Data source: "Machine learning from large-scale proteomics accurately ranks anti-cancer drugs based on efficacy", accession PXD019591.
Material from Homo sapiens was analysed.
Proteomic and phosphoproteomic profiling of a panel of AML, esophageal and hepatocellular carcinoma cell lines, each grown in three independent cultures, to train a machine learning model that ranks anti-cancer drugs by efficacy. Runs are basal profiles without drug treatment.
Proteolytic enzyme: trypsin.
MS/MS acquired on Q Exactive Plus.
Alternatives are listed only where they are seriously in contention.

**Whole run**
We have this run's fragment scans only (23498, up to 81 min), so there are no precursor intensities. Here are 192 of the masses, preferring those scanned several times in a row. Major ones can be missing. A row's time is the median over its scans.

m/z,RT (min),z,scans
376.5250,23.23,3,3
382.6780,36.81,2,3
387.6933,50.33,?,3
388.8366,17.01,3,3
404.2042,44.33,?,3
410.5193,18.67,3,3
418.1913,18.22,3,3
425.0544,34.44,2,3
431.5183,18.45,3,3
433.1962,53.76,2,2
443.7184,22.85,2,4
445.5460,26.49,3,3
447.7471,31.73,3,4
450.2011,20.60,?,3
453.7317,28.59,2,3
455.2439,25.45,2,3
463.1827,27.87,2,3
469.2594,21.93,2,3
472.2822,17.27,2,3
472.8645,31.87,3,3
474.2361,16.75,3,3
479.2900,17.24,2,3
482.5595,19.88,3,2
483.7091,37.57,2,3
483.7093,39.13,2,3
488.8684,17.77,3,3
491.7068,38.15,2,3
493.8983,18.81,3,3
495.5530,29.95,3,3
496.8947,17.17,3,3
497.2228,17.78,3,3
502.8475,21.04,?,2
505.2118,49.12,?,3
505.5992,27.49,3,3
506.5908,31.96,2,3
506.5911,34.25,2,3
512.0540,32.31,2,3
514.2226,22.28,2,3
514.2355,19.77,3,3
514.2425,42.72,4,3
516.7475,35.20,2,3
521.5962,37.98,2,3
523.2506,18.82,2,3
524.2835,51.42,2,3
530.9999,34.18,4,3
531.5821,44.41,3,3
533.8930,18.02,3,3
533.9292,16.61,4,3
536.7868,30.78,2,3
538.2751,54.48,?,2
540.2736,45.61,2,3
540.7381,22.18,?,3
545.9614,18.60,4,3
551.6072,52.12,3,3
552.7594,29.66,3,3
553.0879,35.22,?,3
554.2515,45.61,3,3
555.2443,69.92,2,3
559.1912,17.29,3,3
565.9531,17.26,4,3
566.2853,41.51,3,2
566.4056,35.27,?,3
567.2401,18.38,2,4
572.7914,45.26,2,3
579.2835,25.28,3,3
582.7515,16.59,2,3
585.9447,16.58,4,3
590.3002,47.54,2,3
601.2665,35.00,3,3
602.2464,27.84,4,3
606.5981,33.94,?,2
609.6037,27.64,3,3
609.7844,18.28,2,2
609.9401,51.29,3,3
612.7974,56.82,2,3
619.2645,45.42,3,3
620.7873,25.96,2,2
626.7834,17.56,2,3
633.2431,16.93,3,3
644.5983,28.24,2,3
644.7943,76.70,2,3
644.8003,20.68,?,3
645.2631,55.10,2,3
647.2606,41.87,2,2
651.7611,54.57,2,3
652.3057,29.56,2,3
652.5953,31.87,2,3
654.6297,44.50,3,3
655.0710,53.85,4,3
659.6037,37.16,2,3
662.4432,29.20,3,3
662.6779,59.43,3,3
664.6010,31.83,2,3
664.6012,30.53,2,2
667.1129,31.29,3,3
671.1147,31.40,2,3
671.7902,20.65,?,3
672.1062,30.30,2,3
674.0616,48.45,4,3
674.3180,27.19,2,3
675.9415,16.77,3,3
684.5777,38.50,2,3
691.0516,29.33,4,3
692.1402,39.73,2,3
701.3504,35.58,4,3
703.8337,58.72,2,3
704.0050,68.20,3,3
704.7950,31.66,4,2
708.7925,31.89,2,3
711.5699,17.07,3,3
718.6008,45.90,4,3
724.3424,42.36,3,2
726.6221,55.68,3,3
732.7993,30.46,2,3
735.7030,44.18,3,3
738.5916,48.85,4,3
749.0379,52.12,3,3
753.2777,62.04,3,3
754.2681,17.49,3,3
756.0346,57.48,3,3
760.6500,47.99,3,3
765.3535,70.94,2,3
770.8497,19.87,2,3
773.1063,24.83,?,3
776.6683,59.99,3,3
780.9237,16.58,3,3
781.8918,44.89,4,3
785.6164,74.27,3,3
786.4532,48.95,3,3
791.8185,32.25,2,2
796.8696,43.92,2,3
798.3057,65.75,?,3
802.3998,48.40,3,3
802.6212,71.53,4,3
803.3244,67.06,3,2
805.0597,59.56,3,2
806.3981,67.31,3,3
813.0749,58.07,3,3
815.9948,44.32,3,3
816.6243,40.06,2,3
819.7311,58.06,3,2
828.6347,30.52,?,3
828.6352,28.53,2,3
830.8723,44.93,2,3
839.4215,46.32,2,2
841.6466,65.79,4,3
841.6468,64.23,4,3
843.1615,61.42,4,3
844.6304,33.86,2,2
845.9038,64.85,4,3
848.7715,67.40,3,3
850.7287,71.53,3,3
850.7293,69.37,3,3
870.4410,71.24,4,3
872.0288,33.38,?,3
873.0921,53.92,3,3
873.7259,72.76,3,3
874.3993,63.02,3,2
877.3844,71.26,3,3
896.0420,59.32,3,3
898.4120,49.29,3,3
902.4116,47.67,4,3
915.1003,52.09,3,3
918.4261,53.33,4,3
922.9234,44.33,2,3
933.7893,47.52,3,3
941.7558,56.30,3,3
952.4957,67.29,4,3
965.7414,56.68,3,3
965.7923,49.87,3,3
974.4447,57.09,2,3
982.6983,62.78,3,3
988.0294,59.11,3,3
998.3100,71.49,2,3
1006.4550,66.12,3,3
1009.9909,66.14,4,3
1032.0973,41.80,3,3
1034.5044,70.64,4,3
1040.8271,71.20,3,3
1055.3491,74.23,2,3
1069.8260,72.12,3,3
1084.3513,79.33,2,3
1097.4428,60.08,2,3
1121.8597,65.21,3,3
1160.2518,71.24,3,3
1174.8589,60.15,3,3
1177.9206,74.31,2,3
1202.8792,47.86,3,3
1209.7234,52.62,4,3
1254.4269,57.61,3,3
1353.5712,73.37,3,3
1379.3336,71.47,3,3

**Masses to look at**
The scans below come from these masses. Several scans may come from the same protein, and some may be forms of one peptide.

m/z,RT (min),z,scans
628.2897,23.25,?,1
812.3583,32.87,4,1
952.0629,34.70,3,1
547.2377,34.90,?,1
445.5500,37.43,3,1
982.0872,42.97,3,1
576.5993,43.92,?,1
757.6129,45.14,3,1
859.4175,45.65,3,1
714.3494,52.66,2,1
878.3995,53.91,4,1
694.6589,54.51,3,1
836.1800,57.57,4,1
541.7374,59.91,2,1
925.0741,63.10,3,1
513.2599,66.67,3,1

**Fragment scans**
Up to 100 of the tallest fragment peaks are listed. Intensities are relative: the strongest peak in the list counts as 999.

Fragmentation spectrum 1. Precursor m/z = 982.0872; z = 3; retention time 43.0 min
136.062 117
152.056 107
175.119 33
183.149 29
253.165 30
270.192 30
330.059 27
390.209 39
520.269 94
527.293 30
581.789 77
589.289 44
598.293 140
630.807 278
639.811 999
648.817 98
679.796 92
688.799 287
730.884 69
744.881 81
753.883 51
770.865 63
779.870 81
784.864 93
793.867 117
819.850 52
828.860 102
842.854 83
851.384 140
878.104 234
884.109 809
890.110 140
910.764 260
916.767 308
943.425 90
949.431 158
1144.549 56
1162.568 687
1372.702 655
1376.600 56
Candidate: LREQGTES[Phospho]RS[Phospho]ST[Phospho]PLPTISSSAENTR
Reliability: 25%
Alternatives: LREQGT[Phospho]ESRS[Phospho]ST[Phospho]PLPTISSSAENTR [15%]; LREQGTES[Phospho]RSS[Phospho]T[Phospho]PLPTISSSAENTR [15%]; LREQGTES[Phospho]RS[Phospho]S[Phospho]TPLPTISSSAENTR [10%]
These differ only in where the modification sits.
Protein: Lamina-associated polypeptide 2, isoforms beta/gamma (TMPO, P42167), if the peptide is right
Ion assignments under the best match: y1 (175.119), y3 (390.209), y8 (851.384), y11 (1162.568), y11++ (581.789), y13 (1372.702), b2 (270.192), b4 (527.293), y11-H2O (1144.549), b2-NH3 (253.165), b9-H3PO4++ (520.269), b14-H3PO4++ (842.854), parent-H3PO4+++ (949.431)

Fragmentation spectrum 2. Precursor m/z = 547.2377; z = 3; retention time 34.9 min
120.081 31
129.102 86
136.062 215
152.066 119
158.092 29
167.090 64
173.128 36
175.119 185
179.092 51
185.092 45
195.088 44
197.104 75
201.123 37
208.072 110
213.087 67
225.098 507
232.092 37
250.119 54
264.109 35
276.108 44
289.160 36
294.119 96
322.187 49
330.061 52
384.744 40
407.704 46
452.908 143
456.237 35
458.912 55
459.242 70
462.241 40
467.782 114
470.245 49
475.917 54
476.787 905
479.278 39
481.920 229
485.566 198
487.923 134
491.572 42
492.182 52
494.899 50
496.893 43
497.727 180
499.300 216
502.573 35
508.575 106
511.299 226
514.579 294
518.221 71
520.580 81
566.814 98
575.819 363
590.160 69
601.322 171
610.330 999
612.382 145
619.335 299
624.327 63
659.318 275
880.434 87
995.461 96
Candidate: SHS[Phospho]ES[Phospho]PSRLPINR
Reliability: 98%
Protein: Adenomatous polyposis coli protein (APC, P25054)
Ion assignments: y1 (175.119), y2 (289.160), y4 (499.300), y5 (612.382), y6++ (384.744), y8++ (476.787), b2 (225.098), y1-NH3 (158.092), y8-H2O++ (467.782), y9-H3PO4++ (511.299), y10-H3PO4++ (575.819), y11-H3PO4++ (659.318), b3-H3PO4 (294.119), b5-H3PO4 (590.160), a2 (197.104), parent-H3PO4+++ (514.579), int. PS (185.092)

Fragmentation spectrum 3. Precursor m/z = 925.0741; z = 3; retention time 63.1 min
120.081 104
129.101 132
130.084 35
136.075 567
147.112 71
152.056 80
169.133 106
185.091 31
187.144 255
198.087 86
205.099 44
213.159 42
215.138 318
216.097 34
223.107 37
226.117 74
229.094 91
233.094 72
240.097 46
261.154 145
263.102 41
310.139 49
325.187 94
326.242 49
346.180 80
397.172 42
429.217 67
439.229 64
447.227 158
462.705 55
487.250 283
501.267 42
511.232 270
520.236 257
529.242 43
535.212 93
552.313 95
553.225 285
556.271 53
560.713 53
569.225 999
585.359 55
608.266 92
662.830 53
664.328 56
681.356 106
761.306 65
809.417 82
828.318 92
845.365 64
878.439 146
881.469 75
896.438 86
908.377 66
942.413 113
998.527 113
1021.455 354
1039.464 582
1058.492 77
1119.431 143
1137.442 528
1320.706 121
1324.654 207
Candidate: TLMTPVQNLEQSYMPPDSSS[Phospho]PENK
Reliability: 90%
Protein: Interleukin-1 receptor-associated kinase 4 (IRAK4, Q9NWZ3)
Ion assignments: y1 (147.112), y2 (261.154), y4 (487.250), y7 (828.318), y10 (1137.442), y10++ (569.225), b2 (215.138), b3 (346.180), b4 (447.227), b9 (998.527), y1-H2O (129.101), y1-NH3 (130.084), y5-H3PO4 (556.271), y8-H3PO4 (845.365), y9-H3PO4 (942.413), y10-H3PO4 (1039.464), y10-H2O (1119.431), y10-H3PO4++ (520.236), y10-NH3++ (560.713), b4-H2O (429.217), b12-H2O (1324.654), a2 (187.144), int. QS-H2O (198.087), int. MT-CO (205.099), int. QS (216.097), int. MT (233.094), int. PPD (310.139), int. PVQ (325.187), int. PPDS (397.172), int. PVQN (439.229), int. PVQNL (552.313), int. PVQNLE (681.356), Imm-Y (136.075)

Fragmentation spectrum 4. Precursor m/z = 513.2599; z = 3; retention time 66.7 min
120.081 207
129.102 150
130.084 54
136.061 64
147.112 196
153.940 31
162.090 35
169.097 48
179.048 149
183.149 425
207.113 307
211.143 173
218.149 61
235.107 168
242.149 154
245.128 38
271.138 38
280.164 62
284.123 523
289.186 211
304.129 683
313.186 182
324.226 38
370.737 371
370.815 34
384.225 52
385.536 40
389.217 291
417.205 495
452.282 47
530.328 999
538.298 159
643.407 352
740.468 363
Candidate: SFS[Phospho]LPADPILQAAK
Reliability: 98%
Protein: Protein phosphatase 1 regulatory subunit 3G (PPP1R3G, B7ZBB8)
Ion assignments: y1 (147.112), y2 (218.149), y3 (289.186), y5 (530.328), y6 (643.407), y7 (740.468), y7++ (370.737), b2 (235.107), y1-H2O (129.102), y1-NH3 (130.084), b3-H3PO4 (304.129), a2 (207.113), int. PA (169.097), int. LP-CO (183.149), int. LP (211.143), int. LQ (242.149), int. QAA (271.138), int. PAD (284.123), int. LQA (313.186), int. PIL (324.226), int. LQAA (384.225), int. PILQ (452.282), Imm-F (120.081)

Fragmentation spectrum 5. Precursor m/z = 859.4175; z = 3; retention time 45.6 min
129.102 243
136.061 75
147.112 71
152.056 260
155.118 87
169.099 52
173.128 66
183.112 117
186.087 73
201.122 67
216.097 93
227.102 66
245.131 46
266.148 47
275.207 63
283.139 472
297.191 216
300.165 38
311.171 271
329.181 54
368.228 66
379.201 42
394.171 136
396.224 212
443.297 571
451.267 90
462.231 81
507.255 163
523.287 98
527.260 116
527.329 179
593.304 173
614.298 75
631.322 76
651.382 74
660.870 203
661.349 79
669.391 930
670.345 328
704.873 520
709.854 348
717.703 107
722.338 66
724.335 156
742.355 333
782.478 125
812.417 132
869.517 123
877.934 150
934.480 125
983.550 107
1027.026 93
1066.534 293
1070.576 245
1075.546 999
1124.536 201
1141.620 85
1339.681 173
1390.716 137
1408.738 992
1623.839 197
Candidate: LSQPGQLMSQPS[Phospho]TASNSLPEPAKK
Reliability: 70%
Alternatives: LSQPGQLMSQPST[Phospho]ASNSLPEPAKK [30%]
These differ only in where the modification sits.
Protein: Inhibitor of nuclear factor kappa-B kinase subunit beta (IKBKB, O14920)
Ion assignments under the best match: y1 (147.112), y2 (275.207), y4 (443.297), y6 (669.391), y7 (782.478), y9 (983.550), y10 (1070.576), y11 (1141.620), y21++ (1124.536), b2 (201.122), b3 (329.181), y1-H2O (129.102), y6-H2O (651.382), y14-H3PO4 (1408.738), y14-H3PO4++ (704.873), y16-H3PO4 (1623.839), y16-H3PO4++ (812.417), y17-H3PO4++ (877.934), y18-H3PO4++ (934.480), y20-H3PO4++ (1027.026), y21-H3PO4++ (1075.546), b2-H2O (183.112), b3-H2O (311.171), b6-H2O (593.304), a2 (173.128), int. PA (169.099), int. GQ (186.087), int. SQ (216.097), int. PE (227.102), int. LM (245.131), int. QPG (283.139), int. PAK (297.191), int. PGQL (396.224), int. PEPAK (523.287), int. PGQLM (527.260), int. PGQLMS (614.298)

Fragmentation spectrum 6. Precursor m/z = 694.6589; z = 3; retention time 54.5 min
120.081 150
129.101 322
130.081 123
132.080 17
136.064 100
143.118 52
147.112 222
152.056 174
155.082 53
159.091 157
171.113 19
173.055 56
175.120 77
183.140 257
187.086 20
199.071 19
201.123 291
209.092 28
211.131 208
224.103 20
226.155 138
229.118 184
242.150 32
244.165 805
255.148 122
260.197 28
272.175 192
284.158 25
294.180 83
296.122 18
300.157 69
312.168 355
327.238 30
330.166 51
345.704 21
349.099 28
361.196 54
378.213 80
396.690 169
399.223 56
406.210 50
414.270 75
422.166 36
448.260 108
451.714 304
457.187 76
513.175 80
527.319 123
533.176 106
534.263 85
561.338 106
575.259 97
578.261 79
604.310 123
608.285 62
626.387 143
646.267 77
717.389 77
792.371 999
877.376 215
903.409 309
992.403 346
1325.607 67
Candidate: EVTPLTSS[Phospho]PGIQPSC[Carbamidomethyl]GMIK
Reliability: 55%
Alternatives: EVTPLTS[Phospho]SPGIQPSC[Carbamidomethyl]GMIK [20%]; EVTPLT[Phospho]SSPGIQPSC[Carbamidomethyl]GMIK [10%]
These differ only in where the modification sits.
Protein: Proline-serine-threonine phosphatase-interacting protein 1 (PSTPIP1, O43586)
Ion assignments under the best match: y1 (147.112), y2 (260.197), y4 (448.260), y5 (608.285), y7 (792.371), y7++ (396.690), b2 (229.118), b3 (330.166), y1-H2O (129.101), y8-NH3 (903.409), y8-H2O++ (451.714), b8-H2O (877.376), a2 (201.123), int. C[Carbamidomethyl]GM (349.099), int. PLTS (399.223), int. PSC[Carbamidomethyl]GMI (646.267)

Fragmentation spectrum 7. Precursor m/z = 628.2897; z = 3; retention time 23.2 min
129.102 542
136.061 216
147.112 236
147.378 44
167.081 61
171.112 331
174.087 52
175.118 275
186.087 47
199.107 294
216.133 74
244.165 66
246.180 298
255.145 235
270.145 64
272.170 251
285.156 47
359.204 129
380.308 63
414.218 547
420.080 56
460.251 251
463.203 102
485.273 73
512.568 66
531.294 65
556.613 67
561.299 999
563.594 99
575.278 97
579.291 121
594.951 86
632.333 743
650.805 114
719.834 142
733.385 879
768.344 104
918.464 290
Candidate: TPASKS[Phospho]PSEGQTATTSPR
Reliability: 80%
Alternatives: TPASKSPS[Phospho]EGQTATTSPR [15%]
These differ only in where the modification sits.
Protein: Adenomatous polyposis coli protein (APC, P25054)
Ion assignments under the best match: y1 (175.118), y2 (272.170), y3 (359.204), y4 (460.251), y5 (561.299), y6 (632.333), y7 (733.385), y9 (918.464), b2 (199.107), b3 (270.145), b5 (485.273), y2-NH3 (255.145), y13-H3PO4++ (650.805), a2 (171.112), int. GQ (186.087), int. SK (216.133)

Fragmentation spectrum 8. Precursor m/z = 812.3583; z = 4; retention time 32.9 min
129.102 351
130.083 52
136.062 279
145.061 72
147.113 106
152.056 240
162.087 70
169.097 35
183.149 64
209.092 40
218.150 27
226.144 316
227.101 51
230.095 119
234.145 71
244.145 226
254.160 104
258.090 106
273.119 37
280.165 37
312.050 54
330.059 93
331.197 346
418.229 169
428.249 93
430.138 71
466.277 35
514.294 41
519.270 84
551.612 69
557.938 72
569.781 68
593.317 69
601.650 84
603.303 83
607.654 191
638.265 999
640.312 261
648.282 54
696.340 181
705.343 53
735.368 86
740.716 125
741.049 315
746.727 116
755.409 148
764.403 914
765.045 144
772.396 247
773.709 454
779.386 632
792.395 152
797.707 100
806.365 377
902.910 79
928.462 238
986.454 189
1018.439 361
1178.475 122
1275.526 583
Candidate: KDPAFGGKHEAPSS[Phospho]PISGQPC[Carbamidomethyl]GDDQNASPSK
Reliability: 60%
Alternatives: KDPAFGGKHEAPS[Phospho]SPISGQPC[Carbamidomethyl]GDDQNASPSK [15%]; KDPAFGGKHEAPSSPIS[Phospho]GQPC[Carbamidomethyl]GDDQNASPSK [15%]
These differ only in where the modification sits.
Protein: Nuclear receptor corepressor 1 (NCOR1, O75376)
Ion assignments under the best match: y1 (147.113), y2 (234.145), y3 (331.197), y4 (418.229), y6 (603.303), y10 (1018.439), y11 (1178.475), y12 (1275.526), y12++ (638.265), b11++ (569.781), b19++ (986.454), y1-H2O (129.102), b2-NH3 (227.101), b3-H2O++ (162.087), b14-H3PO4++ (696.340), int. SGQ (273.119), int. PC[Carbamidomethyl]GD (430.138)

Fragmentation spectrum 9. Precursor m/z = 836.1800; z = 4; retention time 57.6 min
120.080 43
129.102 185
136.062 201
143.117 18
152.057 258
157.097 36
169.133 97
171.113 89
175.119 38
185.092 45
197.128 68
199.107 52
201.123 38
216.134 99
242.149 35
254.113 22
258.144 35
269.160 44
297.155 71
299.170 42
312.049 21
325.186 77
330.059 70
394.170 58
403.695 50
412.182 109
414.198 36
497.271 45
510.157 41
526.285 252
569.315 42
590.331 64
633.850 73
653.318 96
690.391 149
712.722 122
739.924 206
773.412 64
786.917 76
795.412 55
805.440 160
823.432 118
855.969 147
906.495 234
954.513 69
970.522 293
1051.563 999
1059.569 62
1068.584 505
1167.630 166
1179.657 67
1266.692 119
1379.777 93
Candidate: GGS[Phospho]LDIQGLSPTPVQTTMVLSKPGGSLASHVAR
Reliability: 95%
Protein: Pleckstrin homology domain-containing family G member 2 (PLEKHG2, Q9H7P9)
Ion assignments: y1 (175.119), y5 (569.315), y10 (954.513), y11 (1051.563), y11++ (526.285), y12 (1179.657), y12++ (590.331), y13 (1266.692), y13++ (633.850), y14 (1379.777), y14++ (690.391), y15++ (739.924), y16++ (805.440), y17++ (855.969), y18++ (906.495), y19++ (970.522), y21++ (1068.584), y21+++ (712.722), y23++ (1167.630), b5 (510.157), y21-H2O++ (1059.569), b4-H3PO4 (297.155), b5-H3PO4 (412.182), b7-H3PO4 (653.318), b9-H3PO4 (823.432), int. GL-CO (143.117), int. SP-CO (157.097), int. PV-CO (169.133), int. GL (171.113), int. SP (185.092), int. PV (197.128), int. PT (199.107), int. LS (201.123), int. SK (216.134), int. IQ (242.149), int. GLS (258.144), int. IQG (299.170), int. PVQ (325.186), int. DIQG (414.198)

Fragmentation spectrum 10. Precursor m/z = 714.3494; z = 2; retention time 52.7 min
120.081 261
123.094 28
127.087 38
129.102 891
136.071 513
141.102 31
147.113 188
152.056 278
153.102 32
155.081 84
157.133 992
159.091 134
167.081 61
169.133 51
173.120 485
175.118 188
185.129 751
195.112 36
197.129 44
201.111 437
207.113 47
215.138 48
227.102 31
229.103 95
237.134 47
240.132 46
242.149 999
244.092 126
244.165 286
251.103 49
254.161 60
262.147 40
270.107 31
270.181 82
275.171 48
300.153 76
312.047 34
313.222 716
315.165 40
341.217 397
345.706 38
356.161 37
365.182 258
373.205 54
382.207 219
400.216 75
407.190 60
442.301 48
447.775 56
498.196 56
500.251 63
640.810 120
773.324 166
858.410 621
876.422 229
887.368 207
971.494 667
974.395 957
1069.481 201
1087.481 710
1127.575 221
Candidate: ALGVISNFQSS[Phospho]PK
Reliability: 70%
Alternatives: ALGVISNFQS[Phospho]SPK [25%]
These differ only in where the modification sits.
Protein: Transmembrane and coiled-coil domains protein 1 (TMCC1, O94876)
Ion assignments under the best match: y1 (147.113), y2 (244.165), y4 (498.196), y6 (773.324), y7 (887.368), y8 (974.395), y9 (1087.481), b2 (185.129), b3 (242.149), b4 (341.217), y1-H2O (129.102), y4-H3PO4 (400.216), y8-H3PO4 (876.422), a2 (157.133), a4 (313.222), int. LGV (270.181), int. ISN (315.165), Imm-F (120.081)

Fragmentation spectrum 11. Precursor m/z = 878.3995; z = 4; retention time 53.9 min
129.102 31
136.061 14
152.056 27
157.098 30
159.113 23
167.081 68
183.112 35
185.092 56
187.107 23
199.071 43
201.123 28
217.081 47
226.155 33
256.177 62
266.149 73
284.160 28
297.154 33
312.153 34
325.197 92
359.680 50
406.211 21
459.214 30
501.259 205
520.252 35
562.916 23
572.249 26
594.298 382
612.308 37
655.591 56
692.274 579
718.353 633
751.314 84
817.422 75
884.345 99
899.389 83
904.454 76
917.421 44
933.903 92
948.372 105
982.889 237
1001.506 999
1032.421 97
Candidate: RVS[Phospho]GPDPKPGSNC[Carbamidomethyl]S[Phospho]PAQSVLSEVPSVPTNGMAK
Reliability: 70%
Alternatives: RVS[Phospho]GPDPKPGS[Phospho]NC[Carbamidomethyl]SPAQSVLSEVPSVPTNGMAK [15%]
These differ only in where the modification sits.
Protein: Ubiquitin-like modifier-activating enzyme 1 (UBA1, P22314)
Ion assignments under the best match: y4 (406.211), y5 (520.252), y7 (718.353), y7++ (359.680), y8 (817.422), y9 (904.454), y10 (1001.506), y10++ (501.259), b2 (256.177), b6 (692.274), b8 (917.421), b8++ (459.214), b16++ (884.345), b17++ (948.372), y1-H2O (129.102), y2-NH3 (201.123), b3-H3PO4 (325.197), b6-H3PO4 (594.298), b14-H3PO4++ (751.314), b17-H3PO4++ (899.389), b18-H2O++ (982.889), b19-H2O++ (1032.421), int. PS-CO (157.098), int. SV-CO (159.113), int. PS-H2O (167.081), int. PS (185.092), int. SV (187.107), int. SE-H2O (199.071), int. SE (217.081), int. PK (226.155), int. VPS-H2O (266.149), int. VPS (284.160), int. PAQ (297.154), int. PTNGMA (572.249)

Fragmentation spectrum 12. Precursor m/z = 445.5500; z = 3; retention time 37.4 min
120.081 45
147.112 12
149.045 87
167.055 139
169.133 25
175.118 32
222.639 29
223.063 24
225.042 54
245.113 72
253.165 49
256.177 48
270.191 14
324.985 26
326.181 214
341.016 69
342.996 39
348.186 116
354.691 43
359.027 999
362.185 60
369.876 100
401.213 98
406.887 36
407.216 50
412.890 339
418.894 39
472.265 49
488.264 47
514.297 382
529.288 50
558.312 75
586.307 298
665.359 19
Candidate: RVS[Phospho]FGGHLRPE
Reliability: 99%
Protein: Proliferation marker protein Ki-67 (MKI67, P46013)
Ion assignments: y2 (245.113), y3 (401.213), y4 (514.297), y5++ (326.181), y6++ (354.691), b2 (256.177), b2-NH3++ (120.081), b4-H3PO4 (472.265), b5-H3PO4 (529.288), b6-H3PO4 (586.307), b7-H3PO4++ (362.185), parent-H3PO4+++ (412.890), int. LR (270.191)

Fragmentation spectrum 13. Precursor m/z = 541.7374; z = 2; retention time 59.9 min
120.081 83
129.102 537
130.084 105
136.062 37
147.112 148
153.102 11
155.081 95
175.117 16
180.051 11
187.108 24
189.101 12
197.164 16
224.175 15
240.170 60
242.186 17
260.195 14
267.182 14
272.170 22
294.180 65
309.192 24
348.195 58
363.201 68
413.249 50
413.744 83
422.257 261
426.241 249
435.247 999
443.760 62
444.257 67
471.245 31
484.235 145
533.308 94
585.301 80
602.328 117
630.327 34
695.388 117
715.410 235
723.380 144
Candidate: no peptide assigned

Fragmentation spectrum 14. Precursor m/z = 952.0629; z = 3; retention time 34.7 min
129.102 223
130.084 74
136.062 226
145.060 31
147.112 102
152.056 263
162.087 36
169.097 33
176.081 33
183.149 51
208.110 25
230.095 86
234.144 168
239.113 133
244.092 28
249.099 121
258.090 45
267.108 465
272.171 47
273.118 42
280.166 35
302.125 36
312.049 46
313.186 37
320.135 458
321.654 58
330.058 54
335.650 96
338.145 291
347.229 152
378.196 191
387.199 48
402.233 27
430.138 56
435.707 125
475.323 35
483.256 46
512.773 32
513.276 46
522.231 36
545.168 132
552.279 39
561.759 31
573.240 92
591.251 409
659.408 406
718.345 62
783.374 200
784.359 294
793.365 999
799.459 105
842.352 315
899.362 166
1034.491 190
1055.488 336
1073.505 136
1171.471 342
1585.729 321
Candidate: HEAPSS[Phospho]PISGQPC[Carbamidomethyl]GDDQNAS[Phospho]PSKLSK
Reliability: 90%
Protein: Nuclear receptor corepressor 1 (NCOR1, O75376)
Ion assignments: y1 (147.112), y2 (234.144), y3 (347.229), y4 (475.323), y6 (659.408), y15++ (842.352), b2 (267.108), b3 (338.145), b5 (522.231), b8 (899.362), b11 (1171.471), y1-H2O (129.102), y1-NH3 (130.084), y8-H3PO4 (799.459), y10-NH3++ (561.759), y15-H3PO4 (1585.729), y15-H3PO4++ (793.365), y20-H3PO4++ (1034.491), b2-H2O (249.099), b3-H2O (320.135), b6-H3PO4 (591.251), b11-H3PO4 (1073.505), a2 (239.113), int. SG (145.060), int. AP (169.097), int. PC[Carbamidomethyl]-CO (230.095), int. DQ (244.092), int. PC[Carbamidomethyl] (258.090), int. SGQ (273.118), int. PSK (313.186), int. PC[Carbamidomethyl]GD (430.138), int. PISGQ (483.256), int. PC[Carbamidomethyl]GDD (545.168)

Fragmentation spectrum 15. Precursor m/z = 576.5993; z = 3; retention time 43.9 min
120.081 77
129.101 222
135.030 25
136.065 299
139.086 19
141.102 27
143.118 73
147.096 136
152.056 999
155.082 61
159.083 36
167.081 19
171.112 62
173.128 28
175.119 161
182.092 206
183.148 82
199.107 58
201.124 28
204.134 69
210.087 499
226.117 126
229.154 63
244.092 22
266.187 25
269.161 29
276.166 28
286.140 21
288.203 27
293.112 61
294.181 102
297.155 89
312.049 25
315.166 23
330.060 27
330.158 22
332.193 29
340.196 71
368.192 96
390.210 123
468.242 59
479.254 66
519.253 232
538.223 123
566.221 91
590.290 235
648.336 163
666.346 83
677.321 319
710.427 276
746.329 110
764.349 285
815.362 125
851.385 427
Candidate: SST[Phospho]PLPTISSSAENTR
Reliability: 40%
Alternatives: S[Phospho]STPLPTISSSAENTR [35%]; SS[Phospho]TPLPTISSSAENTR [25%]
These differ only in where the modification sits.
Protein: Lamina-associated polypeptide 2, isoforms beta/gamma (TMPO, P42167)
Ion assignments under the best match: y1 (175.119), y2 (276.166), y3 (390.210), y4 (519.253), y5 (590.290), y6 (677.321), y7 (764.349), y8 (851.385), b5 (566.221), y6-H2O++ (330.158), b5-H3PO4 (468.242), b7-H3PO4 (666.346)

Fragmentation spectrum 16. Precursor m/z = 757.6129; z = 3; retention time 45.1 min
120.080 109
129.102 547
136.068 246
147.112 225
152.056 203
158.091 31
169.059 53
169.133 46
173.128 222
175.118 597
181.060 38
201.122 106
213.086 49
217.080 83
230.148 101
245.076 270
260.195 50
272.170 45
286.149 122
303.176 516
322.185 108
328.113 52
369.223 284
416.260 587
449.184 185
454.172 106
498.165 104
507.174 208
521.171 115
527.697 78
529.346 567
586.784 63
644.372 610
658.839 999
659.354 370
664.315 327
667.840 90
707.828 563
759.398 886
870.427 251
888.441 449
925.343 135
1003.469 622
Candidate: KTS[Phospho]SDDES[Phospho]EEDEDDLLQR
Reliability: 30%
Alternatives: KTSS[Phospho]DDES[Phospho]EEDEDDLLQR [30%]; KTS[Phospho]S[Phospho]DDESEEDEDDLLQR [25%]
These differ only in where the modification sits.
Protein: U3 small nucleolar RNA-associated protein 18 homolog (UTP18, Q9Y5J1)
Ion assignments under the best match: y1 (175.118), y2 (303.176), y3 (416.260), y4 (529.346), y5 (644.372), y6 (759.398), y7 (888.441), y8 (1003.469), b2 (230.148), y1-NH3 (158.091), y2-NH3 (286.149), y7-H2O (870.427), b9-H3PO4++ (521.171), int. DE-CO (217.080), int. DE (245.076)

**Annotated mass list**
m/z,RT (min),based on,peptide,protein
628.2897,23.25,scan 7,TPASKS[Phospho]PSEGQTATTSPR (site uncertain),APC
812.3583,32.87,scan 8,KDPAFGGKHEAPSS[Phospho]PISGQPC[Carbamidomethyl]GDDQNASPSK (site uncertain),NCOR1
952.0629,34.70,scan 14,HEAPSS[Phospho]PISGQPC[Carbamidomethyl]GDDQNAS[Phospho]PSKLSK,NCOR1
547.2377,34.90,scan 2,SHS[Phospho]ES[Phospho]PSRLPINR,APC
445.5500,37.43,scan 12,RVS[Phospho]FGGHLRPE,MKI67
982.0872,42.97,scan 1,LREQGTES[Phospho]RS[Phospho]ST[Phospho]PLPTISSSAENTR (only a guess),"TMPO, if the peptide is right"
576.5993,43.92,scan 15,SST[Phospho]PLPTISSSAENTR (site uncertain),TMPO
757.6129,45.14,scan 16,KTS[Phospho]SDDES[Phospho]EEDEDDLLQR (site uncertain),UTP18
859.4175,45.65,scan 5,LSQPGQLMSQPS[Phospho]TASNSLPEPAKK (site uncertain),IKBKB
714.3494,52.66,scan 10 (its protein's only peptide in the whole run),ALGVISNFQSS[Phospho]PK (site uncertain),TMCC1 (rests on one peptide)
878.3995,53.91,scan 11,RVS[Phospho]GPDPKPGSNC[Carbamidomethyl]S[Phospho]PAQSVLSEVPSVPTNGMAK (site uncertain),UBA1
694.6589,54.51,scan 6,EVTPLTSS[Phospho]PGIQPSC[Carbamidomethyl]GMIK (site uncertain),PSTPIP1
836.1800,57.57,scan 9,GGS[Phospho]LDIQGLSPTPVQTTMVLSKPGGSLASHVAR,PLEKHG2
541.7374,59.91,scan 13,unknown,-
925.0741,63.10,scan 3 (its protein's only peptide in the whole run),TLMTPVQNLEQSYMPPDSSS[Phospho]PENK,IRAK4 (rests on one peptide)
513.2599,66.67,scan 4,SFS[Phospho]LPADPILQAAK,PPP1R3G

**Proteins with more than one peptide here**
- Scans 2 and 7: 2 peptides of Adenomatous polyposis coli protein (APC, P25054). These scans cover residues 2255-2272 and 2531-2543 of its 2843 residues.
- Scans 8 and 14: 2 peptides of Nuclear receptor corepressor 1 (NCOR1, O75376). These scans cover residues 145-178 of its 2440 residues.